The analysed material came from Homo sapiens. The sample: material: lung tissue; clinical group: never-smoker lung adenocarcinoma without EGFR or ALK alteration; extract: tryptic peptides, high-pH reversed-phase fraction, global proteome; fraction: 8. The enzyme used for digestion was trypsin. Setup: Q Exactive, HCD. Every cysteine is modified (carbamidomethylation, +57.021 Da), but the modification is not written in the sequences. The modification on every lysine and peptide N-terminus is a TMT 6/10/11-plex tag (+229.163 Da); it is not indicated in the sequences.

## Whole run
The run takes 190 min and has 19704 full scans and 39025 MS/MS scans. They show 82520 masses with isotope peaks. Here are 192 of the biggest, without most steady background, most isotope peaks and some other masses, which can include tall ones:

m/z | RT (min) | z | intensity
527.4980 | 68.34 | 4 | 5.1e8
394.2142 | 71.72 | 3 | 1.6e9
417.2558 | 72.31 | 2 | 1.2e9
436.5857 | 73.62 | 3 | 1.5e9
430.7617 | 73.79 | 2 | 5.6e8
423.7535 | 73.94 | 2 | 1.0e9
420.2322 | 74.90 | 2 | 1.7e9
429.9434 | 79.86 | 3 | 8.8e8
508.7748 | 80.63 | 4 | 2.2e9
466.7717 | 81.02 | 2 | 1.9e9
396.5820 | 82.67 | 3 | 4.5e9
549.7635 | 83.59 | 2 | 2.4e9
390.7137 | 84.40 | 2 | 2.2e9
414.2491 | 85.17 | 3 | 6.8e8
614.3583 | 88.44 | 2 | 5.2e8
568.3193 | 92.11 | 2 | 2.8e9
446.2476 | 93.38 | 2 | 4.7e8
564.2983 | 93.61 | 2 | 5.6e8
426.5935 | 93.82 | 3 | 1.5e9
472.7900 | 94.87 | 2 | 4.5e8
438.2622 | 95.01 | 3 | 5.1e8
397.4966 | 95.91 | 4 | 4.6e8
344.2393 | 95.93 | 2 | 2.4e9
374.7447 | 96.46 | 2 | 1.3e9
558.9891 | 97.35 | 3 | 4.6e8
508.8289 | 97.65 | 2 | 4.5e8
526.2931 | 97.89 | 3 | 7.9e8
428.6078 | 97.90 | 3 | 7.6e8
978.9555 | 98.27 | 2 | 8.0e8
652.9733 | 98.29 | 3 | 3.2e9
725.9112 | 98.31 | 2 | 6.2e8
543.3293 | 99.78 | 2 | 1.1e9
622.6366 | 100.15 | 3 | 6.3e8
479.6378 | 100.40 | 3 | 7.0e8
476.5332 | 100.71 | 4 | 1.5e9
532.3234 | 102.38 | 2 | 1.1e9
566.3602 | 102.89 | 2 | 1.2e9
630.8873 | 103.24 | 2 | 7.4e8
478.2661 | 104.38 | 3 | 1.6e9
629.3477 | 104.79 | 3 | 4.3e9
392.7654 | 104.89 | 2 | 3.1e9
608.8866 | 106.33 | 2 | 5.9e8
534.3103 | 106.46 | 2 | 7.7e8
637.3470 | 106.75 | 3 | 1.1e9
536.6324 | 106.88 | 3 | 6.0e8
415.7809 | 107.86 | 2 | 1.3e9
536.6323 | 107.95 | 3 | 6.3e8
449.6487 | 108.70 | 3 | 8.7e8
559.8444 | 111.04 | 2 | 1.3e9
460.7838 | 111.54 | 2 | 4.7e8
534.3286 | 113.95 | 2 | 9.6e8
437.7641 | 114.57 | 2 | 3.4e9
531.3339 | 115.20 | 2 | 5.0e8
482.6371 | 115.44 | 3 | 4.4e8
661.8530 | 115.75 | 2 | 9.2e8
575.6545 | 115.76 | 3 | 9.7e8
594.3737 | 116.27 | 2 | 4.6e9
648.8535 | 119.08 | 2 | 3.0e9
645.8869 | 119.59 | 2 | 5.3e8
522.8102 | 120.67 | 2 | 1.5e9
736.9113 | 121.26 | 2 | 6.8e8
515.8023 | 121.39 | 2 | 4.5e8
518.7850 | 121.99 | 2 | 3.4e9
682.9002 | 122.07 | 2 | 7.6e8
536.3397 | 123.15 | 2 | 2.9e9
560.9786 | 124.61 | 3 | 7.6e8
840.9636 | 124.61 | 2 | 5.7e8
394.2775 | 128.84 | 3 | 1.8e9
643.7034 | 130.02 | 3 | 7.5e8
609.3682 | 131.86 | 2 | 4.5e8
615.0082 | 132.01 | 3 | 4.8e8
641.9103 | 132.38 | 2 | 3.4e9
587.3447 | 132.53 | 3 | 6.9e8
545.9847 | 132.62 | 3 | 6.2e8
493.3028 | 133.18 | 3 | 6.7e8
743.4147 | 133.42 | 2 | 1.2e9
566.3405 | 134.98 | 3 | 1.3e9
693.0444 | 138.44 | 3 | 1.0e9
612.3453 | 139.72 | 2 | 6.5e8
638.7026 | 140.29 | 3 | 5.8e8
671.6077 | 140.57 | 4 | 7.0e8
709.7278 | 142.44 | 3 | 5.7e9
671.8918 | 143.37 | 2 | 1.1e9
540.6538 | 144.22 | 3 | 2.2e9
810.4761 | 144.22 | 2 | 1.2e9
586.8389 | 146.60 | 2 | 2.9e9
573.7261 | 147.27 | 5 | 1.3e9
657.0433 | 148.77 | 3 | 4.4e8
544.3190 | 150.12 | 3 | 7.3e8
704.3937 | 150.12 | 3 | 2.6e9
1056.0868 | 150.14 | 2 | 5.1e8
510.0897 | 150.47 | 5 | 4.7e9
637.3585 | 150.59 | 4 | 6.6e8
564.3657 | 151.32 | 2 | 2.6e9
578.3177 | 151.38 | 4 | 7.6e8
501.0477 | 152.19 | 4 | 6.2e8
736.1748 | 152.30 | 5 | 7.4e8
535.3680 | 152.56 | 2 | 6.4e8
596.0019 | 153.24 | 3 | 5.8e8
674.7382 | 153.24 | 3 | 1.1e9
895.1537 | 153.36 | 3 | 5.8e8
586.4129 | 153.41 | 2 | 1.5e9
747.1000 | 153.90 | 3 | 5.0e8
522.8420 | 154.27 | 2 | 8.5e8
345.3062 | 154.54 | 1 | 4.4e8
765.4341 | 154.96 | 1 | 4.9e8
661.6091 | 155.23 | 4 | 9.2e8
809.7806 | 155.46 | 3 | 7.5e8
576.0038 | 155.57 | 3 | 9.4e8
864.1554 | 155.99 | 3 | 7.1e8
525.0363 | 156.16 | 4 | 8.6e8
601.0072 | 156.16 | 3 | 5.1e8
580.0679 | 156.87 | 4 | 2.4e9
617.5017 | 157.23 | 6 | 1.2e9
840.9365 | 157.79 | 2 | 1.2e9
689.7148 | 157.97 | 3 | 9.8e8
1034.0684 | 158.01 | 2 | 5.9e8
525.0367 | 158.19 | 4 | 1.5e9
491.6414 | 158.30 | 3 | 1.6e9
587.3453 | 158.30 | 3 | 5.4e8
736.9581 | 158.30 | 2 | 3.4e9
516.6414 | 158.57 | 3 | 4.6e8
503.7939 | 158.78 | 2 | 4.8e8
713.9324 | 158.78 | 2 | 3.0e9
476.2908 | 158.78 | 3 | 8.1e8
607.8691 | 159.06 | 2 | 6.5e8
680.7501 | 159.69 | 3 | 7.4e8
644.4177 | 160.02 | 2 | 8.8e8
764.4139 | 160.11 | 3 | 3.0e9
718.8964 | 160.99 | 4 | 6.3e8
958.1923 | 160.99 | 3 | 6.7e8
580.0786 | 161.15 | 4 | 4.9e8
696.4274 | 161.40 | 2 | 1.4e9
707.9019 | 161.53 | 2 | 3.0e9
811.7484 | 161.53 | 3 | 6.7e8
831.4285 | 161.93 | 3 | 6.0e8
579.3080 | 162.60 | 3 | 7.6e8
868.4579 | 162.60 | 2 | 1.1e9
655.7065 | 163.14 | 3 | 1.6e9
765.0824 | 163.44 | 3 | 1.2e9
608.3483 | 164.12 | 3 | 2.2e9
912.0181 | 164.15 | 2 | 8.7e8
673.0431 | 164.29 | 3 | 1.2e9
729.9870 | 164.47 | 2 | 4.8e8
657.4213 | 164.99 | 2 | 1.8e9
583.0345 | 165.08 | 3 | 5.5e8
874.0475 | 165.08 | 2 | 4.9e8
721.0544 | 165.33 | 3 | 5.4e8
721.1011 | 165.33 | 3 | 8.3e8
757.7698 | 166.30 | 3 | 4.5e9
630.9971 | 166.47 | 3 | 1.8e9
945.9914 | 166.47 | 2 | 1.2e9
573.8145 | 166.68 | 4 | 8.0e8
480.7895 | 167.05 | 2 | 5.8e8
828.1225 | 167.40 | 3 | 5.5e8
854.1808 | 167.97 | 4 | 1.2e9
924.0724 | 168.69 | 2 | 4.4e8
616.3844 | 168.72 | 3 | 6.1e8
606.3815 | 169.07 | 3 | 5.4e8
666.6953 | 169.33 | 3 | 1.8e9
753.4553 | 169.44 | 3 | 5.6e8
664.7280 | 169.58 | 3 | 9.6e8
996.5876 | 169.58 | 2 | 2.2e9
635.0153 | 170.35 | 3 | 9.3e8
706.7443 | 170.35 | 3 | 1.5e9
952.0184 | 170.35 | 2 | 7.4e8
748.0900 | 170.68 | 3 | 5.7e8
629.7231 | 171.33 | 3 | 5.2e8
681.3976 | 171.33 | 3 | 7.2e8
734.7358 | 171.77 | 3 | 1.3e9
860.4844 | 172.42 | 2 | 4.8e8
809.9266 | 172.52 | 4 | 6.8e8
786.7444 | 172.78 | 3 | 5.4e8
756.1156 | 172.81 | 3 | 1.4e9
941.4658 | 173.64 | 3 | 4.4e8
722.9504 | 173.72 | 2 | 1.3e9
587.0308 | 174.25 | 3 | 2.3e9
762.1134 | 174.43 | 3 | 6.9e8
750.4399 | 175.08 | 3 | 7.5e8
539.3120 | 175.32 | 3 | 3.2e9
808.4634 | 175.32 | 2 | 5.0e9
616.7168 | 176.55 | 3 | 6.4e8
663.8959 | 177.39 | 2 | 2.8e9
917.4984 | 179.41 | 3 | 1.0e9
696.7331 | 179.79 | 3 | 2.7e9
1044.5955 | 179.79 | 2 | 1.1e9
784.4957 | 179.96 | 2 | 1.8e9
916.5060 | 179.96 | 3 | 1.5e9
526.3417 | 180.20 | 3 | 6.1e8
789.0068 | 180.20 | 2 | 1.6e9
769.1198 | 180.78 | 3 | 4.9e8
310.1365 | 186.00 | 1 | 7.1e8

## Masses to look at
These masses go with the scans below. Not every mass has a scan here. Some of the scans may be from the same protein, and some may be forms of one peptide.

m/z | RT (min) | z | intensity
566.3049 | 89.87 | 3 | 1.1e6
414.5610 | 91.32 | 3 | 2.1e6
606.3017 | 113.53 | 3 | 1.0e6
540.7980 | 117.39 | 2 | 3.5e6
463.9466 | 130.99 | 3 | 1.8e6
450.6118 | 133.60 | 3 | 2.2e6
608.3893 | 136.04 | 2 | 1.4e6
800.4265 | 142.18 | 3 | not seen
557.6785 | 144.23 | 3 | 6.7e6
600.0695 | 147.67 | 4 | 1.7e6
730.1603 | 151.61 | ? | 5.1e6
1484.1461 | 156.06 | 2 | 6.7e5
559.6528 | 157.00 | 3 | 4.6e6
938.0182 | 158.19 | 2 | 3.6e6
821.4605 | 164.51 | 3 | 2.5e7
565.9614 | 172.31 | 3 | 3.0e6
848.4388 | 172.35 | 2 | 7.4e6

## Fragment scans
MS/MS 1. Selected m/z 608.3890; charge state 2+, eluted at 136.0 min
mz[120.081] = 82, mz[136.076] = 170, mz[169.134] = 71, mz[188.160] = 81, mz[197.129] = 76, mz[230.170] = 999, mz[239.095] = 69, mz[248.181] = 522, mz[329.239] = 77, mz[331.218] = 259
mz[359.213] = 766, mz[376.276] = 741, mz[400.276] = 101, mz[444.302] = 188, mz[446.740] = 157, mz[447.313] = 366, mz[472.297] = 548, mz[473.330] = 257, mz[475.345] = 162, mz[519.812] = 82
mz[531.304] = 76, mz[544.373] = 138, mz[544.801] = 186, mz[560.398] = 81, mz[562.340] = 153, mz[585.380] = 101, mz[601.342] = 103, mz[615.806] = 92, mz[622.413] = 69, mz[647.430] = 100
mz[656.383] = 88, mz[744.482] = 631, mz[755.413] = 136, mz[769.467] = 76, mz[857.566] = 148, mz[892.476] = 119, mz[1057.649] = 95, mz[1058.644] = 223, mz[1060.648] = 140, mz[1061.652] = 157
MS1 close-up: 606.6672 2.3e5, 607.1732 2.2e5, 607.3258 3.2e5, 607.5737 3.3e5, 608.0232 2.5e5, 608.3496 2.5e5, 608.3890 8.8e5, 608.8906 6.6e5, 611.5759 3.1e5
What each peak is: y1 = 376.276 | y2 = 447.313 | y3 = 560.398 | y4 = 647.430 | y5 = 744.482 | y6 = 857.566 | b1 = 359.213 | b2 = 472.297 | b4 = 656.383 | b5 = 769.467 | a1 = 331.218 | a2 = 444.302 | cleaved tag = 230.170
Candidate: ELPSLAK
Confidence: firm
Source protein: General transcription factor IIH subunit 4 (GTF2H4, Q92759)

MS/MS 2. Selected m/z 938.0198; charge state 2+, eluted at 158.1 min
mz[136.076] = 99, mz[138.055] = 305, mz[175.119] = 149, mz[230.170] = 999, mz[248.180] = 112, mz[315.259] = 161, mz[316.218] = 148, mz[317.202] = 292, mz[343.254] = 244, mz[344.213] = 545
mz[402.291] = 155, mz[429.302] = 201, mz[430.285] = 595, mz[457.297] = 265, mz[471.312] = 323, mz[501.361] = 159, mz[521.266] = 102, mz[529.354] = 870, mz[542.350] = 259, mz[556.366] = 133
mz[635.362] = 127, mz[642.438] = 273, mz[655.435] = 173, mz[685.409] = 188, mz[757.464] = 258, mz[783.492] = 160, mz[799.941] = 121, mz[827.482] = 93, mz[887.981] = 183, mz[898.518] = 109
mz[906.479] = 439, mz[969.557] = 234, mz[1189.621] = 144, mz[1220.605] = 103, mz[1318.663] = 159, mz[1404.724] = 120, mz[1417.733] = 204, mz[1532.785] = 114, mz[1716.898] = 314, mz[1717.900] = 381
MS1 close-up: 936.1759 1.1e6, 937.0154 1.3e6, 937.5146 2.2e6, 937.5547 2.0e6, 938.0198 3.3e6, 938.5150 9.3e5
What each peak is: y1 = 175.119 | y7 = 906.479 | y10 = 1220.605 | y12 = 1404.724 | y13 = 1532.785 | b1 = 343.254 | b2 = 471.312 | b3 = 542.350 | b4 = 655.435 | b5 = 783.492 | b7 = 969.557 | a1 = 315.259 | Y immonium = 136.076 | cleaved tag = 230.170
Candidate: LQALQADYQALQQR
Confidence: firm
Source protein: FYVE and coiled-coil domain-containing protein 1 (FYCO1, Q9BQS8)

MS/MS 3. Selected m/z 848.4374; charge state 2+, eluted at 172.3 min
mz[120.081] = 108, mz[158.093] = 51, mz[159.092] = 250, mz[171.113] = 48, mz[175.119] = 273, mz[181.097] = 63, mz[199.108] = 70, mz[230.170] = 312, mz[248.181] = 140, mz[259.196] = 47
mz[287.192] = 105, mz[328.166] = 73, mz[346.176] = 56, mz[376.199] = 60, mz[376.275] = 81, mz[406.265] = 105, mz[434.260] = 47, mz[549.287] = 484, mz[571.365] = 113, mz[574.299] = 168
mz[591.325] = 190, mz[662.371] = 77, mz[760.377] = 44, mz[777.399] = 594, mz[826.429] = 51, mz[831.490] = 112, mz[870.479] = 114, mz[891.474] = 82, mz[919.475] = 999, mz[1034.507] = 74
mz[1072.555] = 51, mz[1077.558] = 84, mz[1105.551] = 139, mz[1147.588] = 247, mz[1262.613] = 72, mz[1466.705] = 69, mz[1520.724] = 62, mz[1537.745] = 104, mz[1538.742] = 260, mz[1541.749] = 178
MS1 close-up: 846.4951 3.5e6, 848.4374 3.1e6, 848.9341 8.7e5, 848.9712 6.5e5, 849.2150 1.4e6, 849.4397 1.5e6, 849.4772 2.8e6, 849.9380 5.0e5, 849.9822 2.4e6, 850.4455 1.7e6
What each peak is: y1 = 175.119 | y5 = 591.325 | y9 = 1034.507 | y10 = 1147.588 | y10++ = 574.299 | y11 = 1262.613 | b1 = 287.192 | b2 = 434.260 | b3 = 549.287 | b4 = 662.371 | b5 = 777.399 | b7 = 919.475 | b8 = 1105.551 | y1-NH3 = 158.093 | y3-NH3 = 376.199 | y6-NH3 = 760.377 | a1 = 259.196 | a2 = 406.265 | a7 = 891.474 | a8 = 1077.558 | internal PT-CO = 171.113 | internal PT-H2O = 181.097 | internal PT = 199.108 | internal PTF-H2O = 328.166 | internal PTF = 346.176 | F immonium = 120.081 | W immonium = 159.092 | cleaved tag = 230.170
Candidate: GFDLDAAWPTFAR
Confidence: firm
Source protein: FYVE and coiled-coil domain-containing protein 1 (FYCO1, Q9BQS8)

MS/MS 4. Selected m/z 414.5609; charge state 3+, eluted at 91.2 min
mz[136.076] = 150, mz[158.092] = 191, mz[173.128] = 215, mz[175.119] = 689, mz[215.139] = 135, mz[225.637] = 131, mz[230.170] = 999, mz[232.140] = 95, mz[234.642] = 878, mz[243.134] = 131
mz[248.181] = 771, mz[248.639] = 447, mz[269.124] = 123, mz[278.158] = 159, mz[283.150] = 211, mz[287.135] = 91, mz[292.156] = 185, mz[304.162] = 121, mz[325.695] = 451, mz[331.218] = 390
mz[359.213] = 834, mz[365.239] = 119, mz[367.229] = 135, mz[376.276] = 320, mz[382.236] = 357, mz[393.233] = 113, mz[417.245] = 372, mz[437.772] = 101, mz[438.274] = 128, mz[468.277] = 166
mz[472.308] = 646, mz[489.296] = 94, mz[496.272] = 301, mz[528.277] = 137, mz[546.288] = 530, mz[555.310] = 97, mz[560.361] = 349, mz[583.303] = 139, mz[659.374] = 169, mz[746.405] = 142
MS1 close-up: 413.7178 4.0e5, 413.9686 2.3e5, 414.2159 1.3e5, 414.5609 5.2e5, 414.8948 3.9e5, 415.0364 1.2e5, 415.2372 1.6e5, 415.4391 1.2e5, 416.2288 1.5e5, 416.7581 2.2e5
What each peak is: y1 = 175.119 | y2 = 304.162 | y3 = 417.245 | y4 = 546.288 | y5 = 659.374 | y6 = 746.405 | b1 = 359.213 | b2 = 496.272 | b2++ = 248.639 | b3 = 583.303 | b3++ = 292.156 | y1-NH3 = 158.092 | y2-NH3 = 287.135 | y4-H2O = 528.277 | b3-H2O++ = 283.150 | a1 = 331.218 | a2 = 468.277 | a3 = 555.310 | internal LE-CO = 215.139 | internal LE = 243.134 | cleaved tag = 230.170
Candidate: EHSLELER
Confidence: firm
Source protein: BICD family-like cargo adapter 2 (BICDL2, A1A5D9)

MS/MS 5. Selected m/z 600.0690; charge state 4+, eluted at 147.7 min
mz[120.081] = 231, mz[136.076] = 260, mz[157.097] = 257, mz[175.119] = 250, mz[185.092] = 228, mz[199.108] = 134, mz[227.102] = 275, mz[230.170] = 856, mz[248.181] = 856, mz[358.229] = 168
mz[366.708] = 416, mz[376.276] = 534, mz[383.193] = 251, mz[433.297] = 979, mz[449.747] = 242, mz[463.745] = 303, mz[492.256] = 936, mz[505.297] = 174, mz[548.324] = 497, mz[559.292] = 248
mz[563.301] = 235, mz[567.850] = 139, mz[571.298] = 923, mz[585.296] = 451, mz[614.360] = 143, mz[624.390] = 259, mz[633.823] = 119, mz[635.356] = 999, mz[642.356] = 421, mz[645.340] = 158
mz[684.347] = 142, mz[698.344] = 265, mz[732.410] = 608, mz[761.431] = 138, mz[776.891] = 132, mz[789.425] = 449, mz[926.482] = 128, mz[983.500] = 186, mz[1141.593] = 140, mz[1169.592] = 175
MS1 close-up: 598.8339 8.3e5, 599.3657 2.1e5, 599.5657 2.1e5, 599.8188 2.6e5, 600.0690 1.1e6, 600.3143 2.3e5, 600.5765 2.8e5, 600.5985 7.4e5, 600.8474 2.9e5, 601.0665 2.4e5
What each peak is: y1 = 376.276 | y2 = 433.297 | y3 = 548.324 | y4 = 635.356 | y5 = 732.410 | y5++ = 366.708 | b1 = 358.229 | b2 = 505.297 | b3 = 642.356 | b4 = 789.425 | b5 = 926.482 | b5++ = 463.745 | b6 = 983.500 | b6++ = 492.256 | b7 = 1169.592 | b7++ = 585.296 | b8++ = 633.823 | b9++ = 698.344 | a3 = 614.360 | a4 = 761.431 | a7 = 1141.593 | internal VG = 157.097 | internal PS = 185.092 | internal PE-CO = 199.108 | internal PE = 227.102 | internal PEVG = 383.193 | F immonium = 120.081 | cleaved tag = 230.170
Candidate: QFHFHGWPEVGIPSDGK via the M+1 peak
Confidence: firm
Source protein: Receptor-type tyrosine-protein phosphatase alpha (PTPRA, P18433)

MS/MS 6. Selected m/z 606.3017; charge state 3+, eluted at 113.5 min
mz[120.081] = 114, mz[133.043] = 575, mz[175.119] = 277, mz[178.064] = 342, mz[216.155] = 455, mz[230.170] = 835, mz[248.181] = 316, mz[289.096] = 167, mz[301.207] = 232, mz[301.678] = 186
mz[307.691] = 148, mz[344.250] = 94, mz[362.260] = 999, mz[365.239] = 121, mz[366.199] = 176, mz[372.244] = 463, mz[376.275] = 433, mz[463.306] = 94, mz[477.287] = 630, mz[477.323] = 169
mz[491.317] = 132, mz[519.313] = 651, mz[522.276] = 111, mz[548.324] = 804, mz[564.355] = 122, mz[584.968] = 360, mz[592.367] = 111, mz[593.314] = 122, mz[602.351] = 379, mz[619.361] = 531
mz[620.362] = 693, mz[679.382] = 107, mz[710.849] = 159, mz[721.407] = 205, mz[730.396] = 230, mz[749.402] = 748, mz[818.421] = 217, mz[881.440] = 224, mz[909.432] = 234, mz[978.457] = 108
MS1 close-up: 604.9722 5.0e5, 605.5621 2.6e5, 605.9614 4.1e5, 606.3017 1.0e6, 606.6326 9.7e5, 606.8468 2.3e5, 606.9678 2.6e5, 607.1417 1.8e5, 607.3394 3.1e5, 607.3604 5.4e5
What each peak is: y1 = 175.119 | b2 = 522.276 | b3 = 593.314 | precursor-CH4SO+++ = 584.968 | C(cam) immonium = 133.043 | cleaved tag = 230.170
Candidate: EYACTAVDM[Oxidation]ISRR
Confidence: good
Source protein: Glycerol-3-phosphate dehydrogenase, mitochondrial (GPD2, P43304)

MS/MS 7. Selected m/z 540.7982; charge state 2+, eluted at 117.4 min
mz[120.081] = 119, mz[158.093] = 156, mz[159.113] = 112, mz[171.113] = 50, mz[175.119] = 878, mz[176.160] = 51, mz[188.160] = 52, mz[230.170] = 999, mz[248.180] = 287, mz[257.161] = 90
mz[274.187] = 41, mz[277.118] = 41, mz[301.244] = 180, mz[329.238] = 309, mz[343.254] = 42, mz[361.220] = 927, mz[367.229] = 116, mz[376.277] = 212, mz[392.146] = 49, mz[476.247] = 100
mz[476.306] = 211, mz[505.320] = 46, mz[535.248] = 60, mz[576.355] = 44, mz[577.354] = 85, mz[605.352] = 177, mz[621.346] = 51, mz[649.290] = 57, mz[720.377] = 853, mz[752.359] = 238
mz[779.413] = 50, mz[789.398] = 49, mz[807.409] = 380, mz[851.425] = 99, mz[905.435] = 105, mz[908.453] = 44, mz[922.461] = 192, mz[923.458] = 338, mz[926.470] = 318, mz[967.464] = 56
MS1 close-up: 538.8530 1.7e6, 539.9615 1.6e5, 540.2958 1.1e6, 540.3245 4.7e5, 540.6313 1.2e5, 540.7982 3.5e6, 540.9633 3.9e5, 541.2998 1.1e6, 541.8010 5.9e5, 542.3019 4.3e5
What each peak is: y1 = 175.119 | y2 = 274.187 | y3 = 361.220 | y4 = 476.247 | y6 = 752.359 | b1 = 329.238 | b2 = 476.306 | b3 = 605.352 | b4 = 720.377 | b5 = 807.409 | y1-NH3 = 158.093 | y2-NH3 = 257.161 | b5-H2O = 789.398 | a1 = 301.244 | a3 = 577.354 | a5 = 779.413 | internal FE = 277.118 | internal FED = 392.146 | F immonium = 120.081 | cleaved tag = 230.170
Candidate: VFEDSVR
Confidence: firm
Source protein: Inositol polyphosphate 5-phosphatase OCRL (OCRL, Q01968)

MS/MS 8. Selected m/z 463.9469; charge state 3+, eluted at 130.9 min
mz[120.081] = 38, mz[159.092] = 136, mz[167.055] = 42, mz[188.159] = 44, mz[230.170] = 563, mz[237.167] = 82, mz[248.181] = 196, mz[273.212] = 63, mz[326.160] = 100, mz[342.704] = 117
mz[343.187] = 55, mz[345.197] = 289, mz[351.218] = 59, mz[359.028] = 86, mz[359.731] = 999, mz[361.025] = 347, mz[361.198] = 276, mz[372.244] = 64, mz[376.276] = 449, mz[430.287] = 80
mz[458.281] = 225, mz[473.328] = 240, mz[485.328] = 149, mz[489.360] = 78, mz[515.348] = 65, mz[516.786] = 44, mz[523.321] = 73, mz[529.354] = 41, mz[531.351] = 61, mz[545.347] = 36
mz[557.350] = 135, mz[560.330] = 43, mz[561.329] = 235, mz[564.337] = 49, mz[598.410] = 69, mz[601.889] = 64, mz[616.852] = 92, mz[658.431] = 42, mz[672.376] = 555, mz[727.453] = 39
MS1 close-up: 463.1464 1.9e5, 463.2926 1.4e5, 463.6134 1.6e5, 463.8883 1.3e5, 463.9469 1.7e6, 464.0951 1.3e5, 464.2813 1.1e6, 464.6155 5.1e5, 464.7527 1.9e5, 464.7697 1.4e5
What each peak is: y1 = 376.276 | y3++ = 359.731 | y6++ = 523.321 | b1 = 345.197 | b2 = 458.281 | b3 = 557.350 | b4 = 672.376 | y2-NH3 = 515.348 | y3-NH3++ = 351.218 | a2 = 430.287 | a3 = 529.354 | internal WR = 343.187 | W immonium = 159.092 | cleaved tag = 230.170
Candidate: DIVDWRK
Confidence: speculative
Lower-ranked matches: DLVDWRK (speculative)
The sequence fits with Ile and with Leu.
Source protein: Fatty acid 2-hydroxylase (FA2H, Q7L5A8) (or a close relative), if the peptide is right

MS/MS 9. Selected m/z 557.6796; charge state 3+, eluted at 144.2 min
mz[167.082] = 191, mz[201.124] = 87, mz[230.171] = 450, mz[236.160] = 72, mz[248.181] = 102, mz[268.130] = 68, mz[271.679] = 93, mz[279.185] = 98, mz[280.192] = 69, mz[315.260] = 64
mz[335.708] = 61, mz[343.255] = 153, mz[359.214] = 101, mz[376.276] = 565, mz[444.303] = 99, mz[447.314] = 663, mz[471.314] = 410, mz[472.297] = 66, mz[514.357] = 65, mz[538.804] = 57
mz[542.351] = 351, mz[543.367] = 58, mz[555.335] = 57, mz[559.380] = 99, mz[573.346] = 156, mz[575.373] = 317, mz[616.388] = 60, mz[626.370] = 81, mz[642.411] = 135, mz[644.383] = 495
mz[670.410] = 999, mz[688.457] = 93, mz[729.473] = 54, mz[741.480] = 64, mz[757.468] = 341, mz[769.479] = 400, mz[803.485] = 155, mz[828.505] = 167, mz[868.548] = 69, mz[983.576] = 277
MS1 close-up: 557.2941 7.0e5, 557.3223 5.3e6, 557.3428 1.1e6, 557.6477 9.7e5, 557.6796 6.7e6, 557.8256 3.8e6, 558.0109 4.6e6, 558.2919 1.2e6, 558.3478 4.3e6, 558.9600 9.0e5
What each peak is: y1 = 376.276 | y2 = 447.314 | y3 = 575.373 | y4 = 688.457 | y5 = 803.485 | b1 = 343.255 | b2 = 471.314 | b3 = 542.351 | b4 = 670.410 | b5 = 769.479 | b6 = 868.548 | b7 = 983.576 | a1 = 315.260 | a3 = 514.357 | a4 = 642.411 | a5 = 741.480 | cleaved tag = 230.171
Candidate: LQAQVVDLQAK
Confidence: firm
Source protein: FYVE and coiled-coil domain-containing protein 1 (FYCO1, Q9BQS8)

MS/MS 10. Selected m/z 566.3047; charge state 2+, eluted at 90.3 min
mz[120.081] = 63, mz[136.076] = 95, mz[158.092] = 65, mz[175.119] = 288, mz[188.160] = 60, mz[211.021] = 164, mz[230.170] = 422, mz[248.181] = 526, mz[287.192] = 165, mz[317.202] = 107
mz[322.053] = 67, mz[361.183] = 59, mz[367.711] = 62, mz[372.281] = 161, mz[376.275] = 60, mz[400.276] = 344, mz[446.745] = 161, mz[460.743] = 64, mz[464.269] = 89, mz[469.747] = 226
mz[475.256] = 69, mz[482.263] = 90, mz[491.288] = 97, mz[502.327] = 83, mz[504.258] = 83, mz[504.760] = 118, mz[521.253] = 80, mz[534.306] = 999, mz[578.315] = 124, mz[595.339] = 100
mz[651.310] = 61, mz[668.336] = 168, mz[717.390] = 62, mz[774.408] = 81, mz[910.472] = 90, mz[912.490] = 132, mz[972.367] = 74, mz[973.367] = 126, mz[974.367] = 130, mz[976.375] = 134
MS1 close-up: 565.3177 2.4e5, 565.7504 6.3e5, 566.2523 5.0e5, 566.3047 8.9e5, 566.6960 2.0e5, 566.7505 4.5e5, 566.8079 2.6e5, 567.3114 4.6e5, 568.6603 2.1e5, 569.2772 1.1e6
What each peak is: y1 = 175.119 | b1 = 287.192 | b2 = 400.276 | y1-NH3 = 158.092 | y6-CH4SO = 668.336 | a2 = 372.281 | precursor-CH4SO++ = 534.306 | cleaved tag = 230.170
Candidate: GLPPSM[Oxidation]ER
Confidence: tentative
Source protein: RNA-binding motif protein, X chromosome (RBMX, P38159), if the peptide is right

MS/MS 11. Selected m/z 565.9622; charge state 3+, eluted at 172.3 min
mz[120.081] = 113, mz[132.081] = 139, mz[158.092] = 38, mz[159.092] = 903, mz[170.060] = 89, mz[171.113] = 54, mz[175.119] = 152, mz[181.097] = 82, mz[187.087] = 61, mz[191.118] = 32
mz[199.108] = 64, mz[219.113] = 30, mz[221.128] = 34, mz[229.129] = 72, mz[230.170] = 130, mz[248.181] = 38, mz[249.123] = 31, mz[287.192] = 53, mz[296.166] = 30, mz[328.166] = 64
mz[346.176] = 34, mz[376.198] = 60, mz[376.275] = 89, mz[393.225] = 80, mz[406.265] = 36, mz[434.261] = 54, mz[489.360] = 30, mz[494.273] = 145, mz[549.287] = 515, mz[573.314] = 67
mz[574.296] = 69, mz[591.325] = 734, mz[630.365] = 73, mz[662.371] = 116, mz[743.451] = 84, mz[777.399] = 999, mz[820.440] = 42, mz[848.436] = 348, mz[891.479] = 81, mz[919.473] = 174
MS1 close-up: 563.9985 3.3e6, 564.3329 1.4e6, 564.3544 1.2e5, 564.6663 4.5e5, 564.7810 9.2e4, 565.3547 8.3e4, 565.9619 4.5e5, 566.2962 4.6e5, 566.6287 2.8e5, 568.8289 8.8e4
Same neutral mass as scan 3, at another charge and at about the same time. The peaks in common include scan 3's b2, b3, b4, b5, b7, y1, y5 and y10++.
What each peak is: y1 = 175.119 | y3 = 393.225 | y4 = 494.273 | y5 = 591.325 | y5++ = 296.166 | y10++ = 574.296 | b1 = 287.192 | b2 = 434.261 | b3 = 549.287 | b4 = 662.371 | b5 = 777.399 | b6 = 848.436 | b7 = 919.473 | y1-NH3 = 158.092 | y2-NH3 = 229.129 | y3-NH3 = 376.198 | y5-H2O = 573.314 | a2 = 406.265 | a6 = 820.440 | a7 = 891.479 | internal PT-CO = 171.113 | internal PT-H2O = 181.097 | internal FA-CO = 191.118 | internal PT = 199.108 | internal FA = 219.113 | internal TF-CO = 221.128 | internal TF = 249.123 | internal PTF-H2O = 328.166 | internal PTF = 346.176 | F immonium = 120.081 | W immonium = 159.092 | cleaved tag = 230.170
Candidate: GFDLDAAWPTFAR
Confidence: firm
Source protein: FYVE and coiled-coil domain-containing protein 1 (FYCO1, Q9BQS8)

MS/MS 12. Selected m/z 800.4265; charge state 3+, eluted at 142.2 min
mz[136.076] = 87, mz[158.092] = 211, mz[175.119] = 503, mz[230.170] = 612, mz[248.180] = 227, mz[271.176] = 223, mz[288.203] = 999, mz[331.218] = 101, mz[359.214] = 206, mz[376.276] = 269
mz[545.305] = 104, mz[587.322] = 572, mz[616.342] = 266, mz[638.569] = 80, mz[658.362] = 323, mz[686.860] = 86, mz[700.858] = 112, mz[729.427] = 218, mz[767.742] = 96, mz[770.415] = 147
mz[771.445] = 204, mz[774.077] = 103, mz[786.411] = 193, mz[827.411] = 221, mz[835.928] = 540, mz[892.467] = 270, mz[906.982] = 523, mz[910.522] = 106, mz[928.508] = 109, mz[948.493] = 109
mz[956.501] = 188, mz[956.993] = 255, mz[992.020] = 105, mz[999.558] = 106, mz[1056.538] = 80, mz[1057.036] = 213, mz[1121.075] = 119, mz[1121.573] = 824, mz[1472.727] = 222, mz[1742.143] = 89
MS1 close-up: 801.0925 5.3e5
What each peak is: y1 = 175.119 | y2 = 288.203 | y5 = 545.305 | y6 = 616.342 | y7 = 729.427 | y10 = 999.558 | y14 = 1472.727 | y17++ = 906.982 | b1 = 359.214 | b3 = 587.322 | b4 = 658.362 | b5 = 771.445 | b10++ = 700.858 | b13++ = 835.928 | b14++ = 892.467 | b16++ = 956.501 | b17++ = 992.020 | b18++ = 1056.538 | y1-NH3 = 158.092 | y2-NH3 = 271.176 | b6-NH3 = 910.522 | b13-NH3++ = 827.411 | a1 = 331.218 | cleaved tag = 230.170
Candidate: ELDALRGQCQAQALAGAELR
Confidence: firm
Source protein: BICD family-like cargo adapter 2 (BICDL2, A1A5D9)

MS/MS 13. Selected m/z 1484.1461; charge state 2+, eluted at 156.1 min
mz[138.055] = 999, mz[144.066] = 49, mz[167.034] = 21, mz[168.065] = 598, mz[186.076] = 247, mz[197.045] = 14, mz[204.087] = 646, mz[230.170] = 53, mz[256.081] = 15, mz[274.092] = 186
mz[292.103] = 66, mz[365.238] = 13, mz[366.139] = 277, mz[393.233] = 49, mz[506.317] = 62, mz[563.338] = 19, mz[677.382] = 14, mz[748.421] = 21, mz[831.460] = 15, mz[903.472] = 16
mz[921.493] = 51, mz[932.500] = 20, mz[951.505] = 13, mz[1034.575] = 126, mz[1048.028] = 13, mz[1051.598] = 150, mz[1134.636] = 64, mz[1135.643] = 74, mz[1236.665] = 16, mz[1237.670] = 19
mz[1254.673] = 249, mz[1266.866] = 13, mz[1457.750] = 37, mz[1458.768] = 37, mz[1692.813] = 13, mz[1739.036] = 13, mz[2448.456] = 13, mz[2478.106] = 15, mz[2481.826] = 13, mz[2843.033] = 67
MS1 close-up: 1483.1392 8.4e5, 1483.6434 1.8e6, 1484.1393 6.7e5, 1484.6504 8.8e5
What each peak is: none made
Candidate: no peptide assigned

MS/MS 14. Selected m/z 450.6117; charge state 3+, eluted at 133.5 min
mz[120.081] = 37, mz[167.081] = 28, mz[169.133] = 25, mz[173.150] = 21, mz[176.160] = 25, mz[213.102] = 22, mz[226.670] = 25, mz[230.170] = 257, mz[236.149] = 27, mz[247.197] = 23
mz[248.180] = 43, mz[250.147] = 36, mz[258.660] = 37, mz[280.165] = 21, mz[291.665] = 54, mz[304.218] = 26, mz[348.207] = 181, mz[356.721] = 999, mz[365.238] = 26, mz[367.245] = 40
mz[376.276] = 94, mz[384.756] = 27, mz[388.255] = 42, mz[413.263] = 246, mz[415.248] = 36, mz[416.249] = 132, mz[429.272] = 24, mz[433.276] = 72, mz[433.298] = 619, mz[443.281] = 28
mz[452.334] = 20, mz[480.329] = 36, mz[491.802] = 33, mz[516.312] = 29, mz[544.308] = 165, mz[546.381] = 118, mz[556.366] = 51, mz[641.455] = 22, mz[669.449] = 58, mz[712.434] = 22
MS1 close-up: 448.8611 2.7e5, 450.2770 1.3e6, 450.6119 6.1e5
What each peak is: none made
Candidate: unidentified

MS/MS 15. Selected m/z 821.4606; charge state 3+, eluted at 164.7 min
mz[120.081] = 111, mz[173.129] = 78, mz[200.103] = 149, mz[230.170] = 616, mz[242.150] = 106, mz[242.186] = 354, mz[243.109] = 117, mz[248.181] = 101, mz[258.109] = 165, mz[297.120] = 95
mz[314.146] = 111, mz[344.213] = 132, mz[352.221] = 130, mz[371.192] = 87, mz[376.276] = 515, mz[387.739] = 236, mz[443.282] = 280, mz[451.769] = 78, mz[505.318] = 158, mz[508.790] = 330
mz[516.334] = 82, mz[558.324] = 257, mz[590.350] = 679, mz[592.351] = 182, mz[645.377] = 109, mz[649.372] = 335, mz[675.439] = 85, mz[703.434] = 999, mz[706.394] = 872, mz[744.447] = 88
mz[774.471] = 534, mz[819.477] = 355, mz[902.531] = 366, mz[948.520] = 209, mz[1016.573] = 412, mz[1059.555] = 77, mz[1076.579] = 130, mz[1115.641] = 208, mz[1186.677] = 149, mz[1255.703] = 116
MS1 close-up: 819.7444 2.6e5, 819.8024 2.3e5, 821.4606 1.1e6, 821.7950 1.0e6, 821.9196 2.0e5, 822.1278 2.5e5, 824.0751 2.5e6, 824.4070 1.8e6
What each peak is: y1 = 376.276 | y2 = 505.318 | y3 = 592.351 | y4 = 649.372 | y5 = 706.394 | y6 = 819.477 | y7 = 948.520 | y8 = 1076.579 | b1 = 344.213 | b2 = 443.282 | b3 = 590.350 | b4 = 703.434 | b5 = 774.471 | b6 = 902.531 | b7 = 1016.573 | b8 = 1115.641 | b9 = 1186.677 | y8-NH3 = 1059.555 | b10-H2O = 1255.703 | a4 = 675.439 | internal AQ = 200.103 | internal LQ = 242.150 | internal QN = 243.109 | internal QE = 258.109 | internal AQN = 314.146 | internal LQE = 371.192 | F immonium = 120.081 | cleaved tag = 230.170
Candidate: NVFIAQNVASLQELGGSEK
Confidence: firm
Source protein: E3 ubiquitin-protein ligase UBR4 (UBR4, Q5T4S7)

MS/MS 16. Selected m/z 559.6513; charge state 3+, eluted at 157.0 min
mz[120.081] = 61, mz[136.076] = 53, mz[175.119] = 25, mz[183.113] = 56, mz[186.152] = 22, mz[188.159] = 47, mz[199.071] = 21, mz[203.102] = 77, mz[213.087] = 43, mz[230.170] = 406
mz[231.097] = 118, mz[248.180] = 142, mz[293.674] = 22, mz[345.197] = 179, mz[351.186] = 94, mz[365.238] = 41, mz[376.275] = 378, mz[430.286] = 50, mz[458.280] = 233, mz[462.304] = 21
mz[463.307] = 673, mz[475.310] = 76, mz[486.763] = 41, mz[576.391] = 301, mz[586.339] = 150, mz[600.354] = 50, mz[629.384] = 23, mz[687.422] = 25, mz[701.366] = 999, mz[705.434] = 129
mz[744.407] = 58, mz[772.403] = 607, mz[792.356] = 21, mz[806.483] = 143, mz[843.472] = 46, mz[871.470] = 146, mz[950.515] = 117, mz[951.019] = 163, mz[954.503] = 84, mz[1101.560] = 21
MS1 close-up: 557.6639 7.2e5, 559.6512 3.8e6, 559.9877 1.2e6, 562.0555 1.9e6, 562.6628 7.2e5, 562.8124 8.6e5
What each peak is: y1 = 376.275 | y2 = 463.307 | y3 = 576.391 | y4 = 705.434 | y5 = 806.483 | b1 = 345.197 | b2 = 458.280 | b3 = 586.339 | b4 = 701.366 | b5 = 772.403 | b6 = 871.470 | b8 = 1101.560 | y4-H2O = 687.422 | b7-H2O = 954.503 | a2 = 430.286 | a5 = 744.407 | a6 = 843.472 | internal TE-CO = 203.102 | internal TE-H2O = 213.087 | internal TE = 231.097 | cleaved tag = 230.170
Candidate: DLQDAVTELSK
Confidence: firm
Source protein: FYVE and coiled-coil domain-containing protein 1 (FYCO1, Q9BQS8)

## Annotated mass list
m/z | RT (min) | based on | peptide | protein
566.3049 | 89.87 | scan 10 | GLPPSM[Oxidation]ER (only a guess) | RBMX, if the peptide is right
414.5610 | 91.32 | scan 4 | EHSLELER | BICDL2
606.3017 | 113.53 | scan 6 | EYACTAVDM[Oxidation]ISRR | GPD2
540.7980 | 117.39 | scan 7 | VFEDSVR | OCRL
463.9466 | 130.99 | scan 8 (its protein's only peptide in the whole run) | DIVDWRK (only a guess) | FA2H (or a close relative), if the peptide is right (rests on one peptide)
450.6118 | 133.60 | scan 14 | not assigned | -
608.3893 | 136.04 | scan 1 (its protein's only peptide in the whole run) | ELPSLAK | GTF2H4 (rests on one peptide)
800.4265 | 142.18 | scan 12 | ELDALRGQCQAQALAGAELR | BICDL2
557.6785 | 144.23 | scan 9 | LQAQVVDLQAK | FYCO1
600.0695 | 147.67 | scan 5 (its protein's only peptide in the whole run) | QFHFHGWPEVGIPSDGK via the M+1 peak | PTPRA (rests on one peptide)
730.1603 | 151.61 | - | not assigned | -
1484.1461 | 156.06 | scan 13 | not assigned | -
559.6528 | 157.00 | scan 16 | DLQDAVTELSK | FYCO1
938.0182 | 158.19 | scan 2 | LQALQADYQALQQR | FYCO1
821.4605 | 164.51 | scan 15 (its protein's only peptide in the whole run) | NVFIAQNVASLQELGGSEK | UBR4 (rests on one peptide)
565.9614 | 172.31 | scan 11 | GFDLDAAWPTFAR | FYCO1
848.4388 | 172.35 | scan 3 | GFDLDAAWPTFAR | FYCO1

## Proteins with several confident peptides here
- Scans 2, 3, 9, 11 and 16: 4 peptides of FYVE and coiled-coil domain-containing protein 1 (FYCO1, Q9BQS8). These scans cover residues 16-26, 168-180, 639-652 and 788-798 of its 1478 residues.
- Scans 4 and 12: 2 peptides of BICD family-like cargo adapter 2 (BICDL2, A1A5D9). These scans cover residues 177-196 and 250-257 of its 508 residues.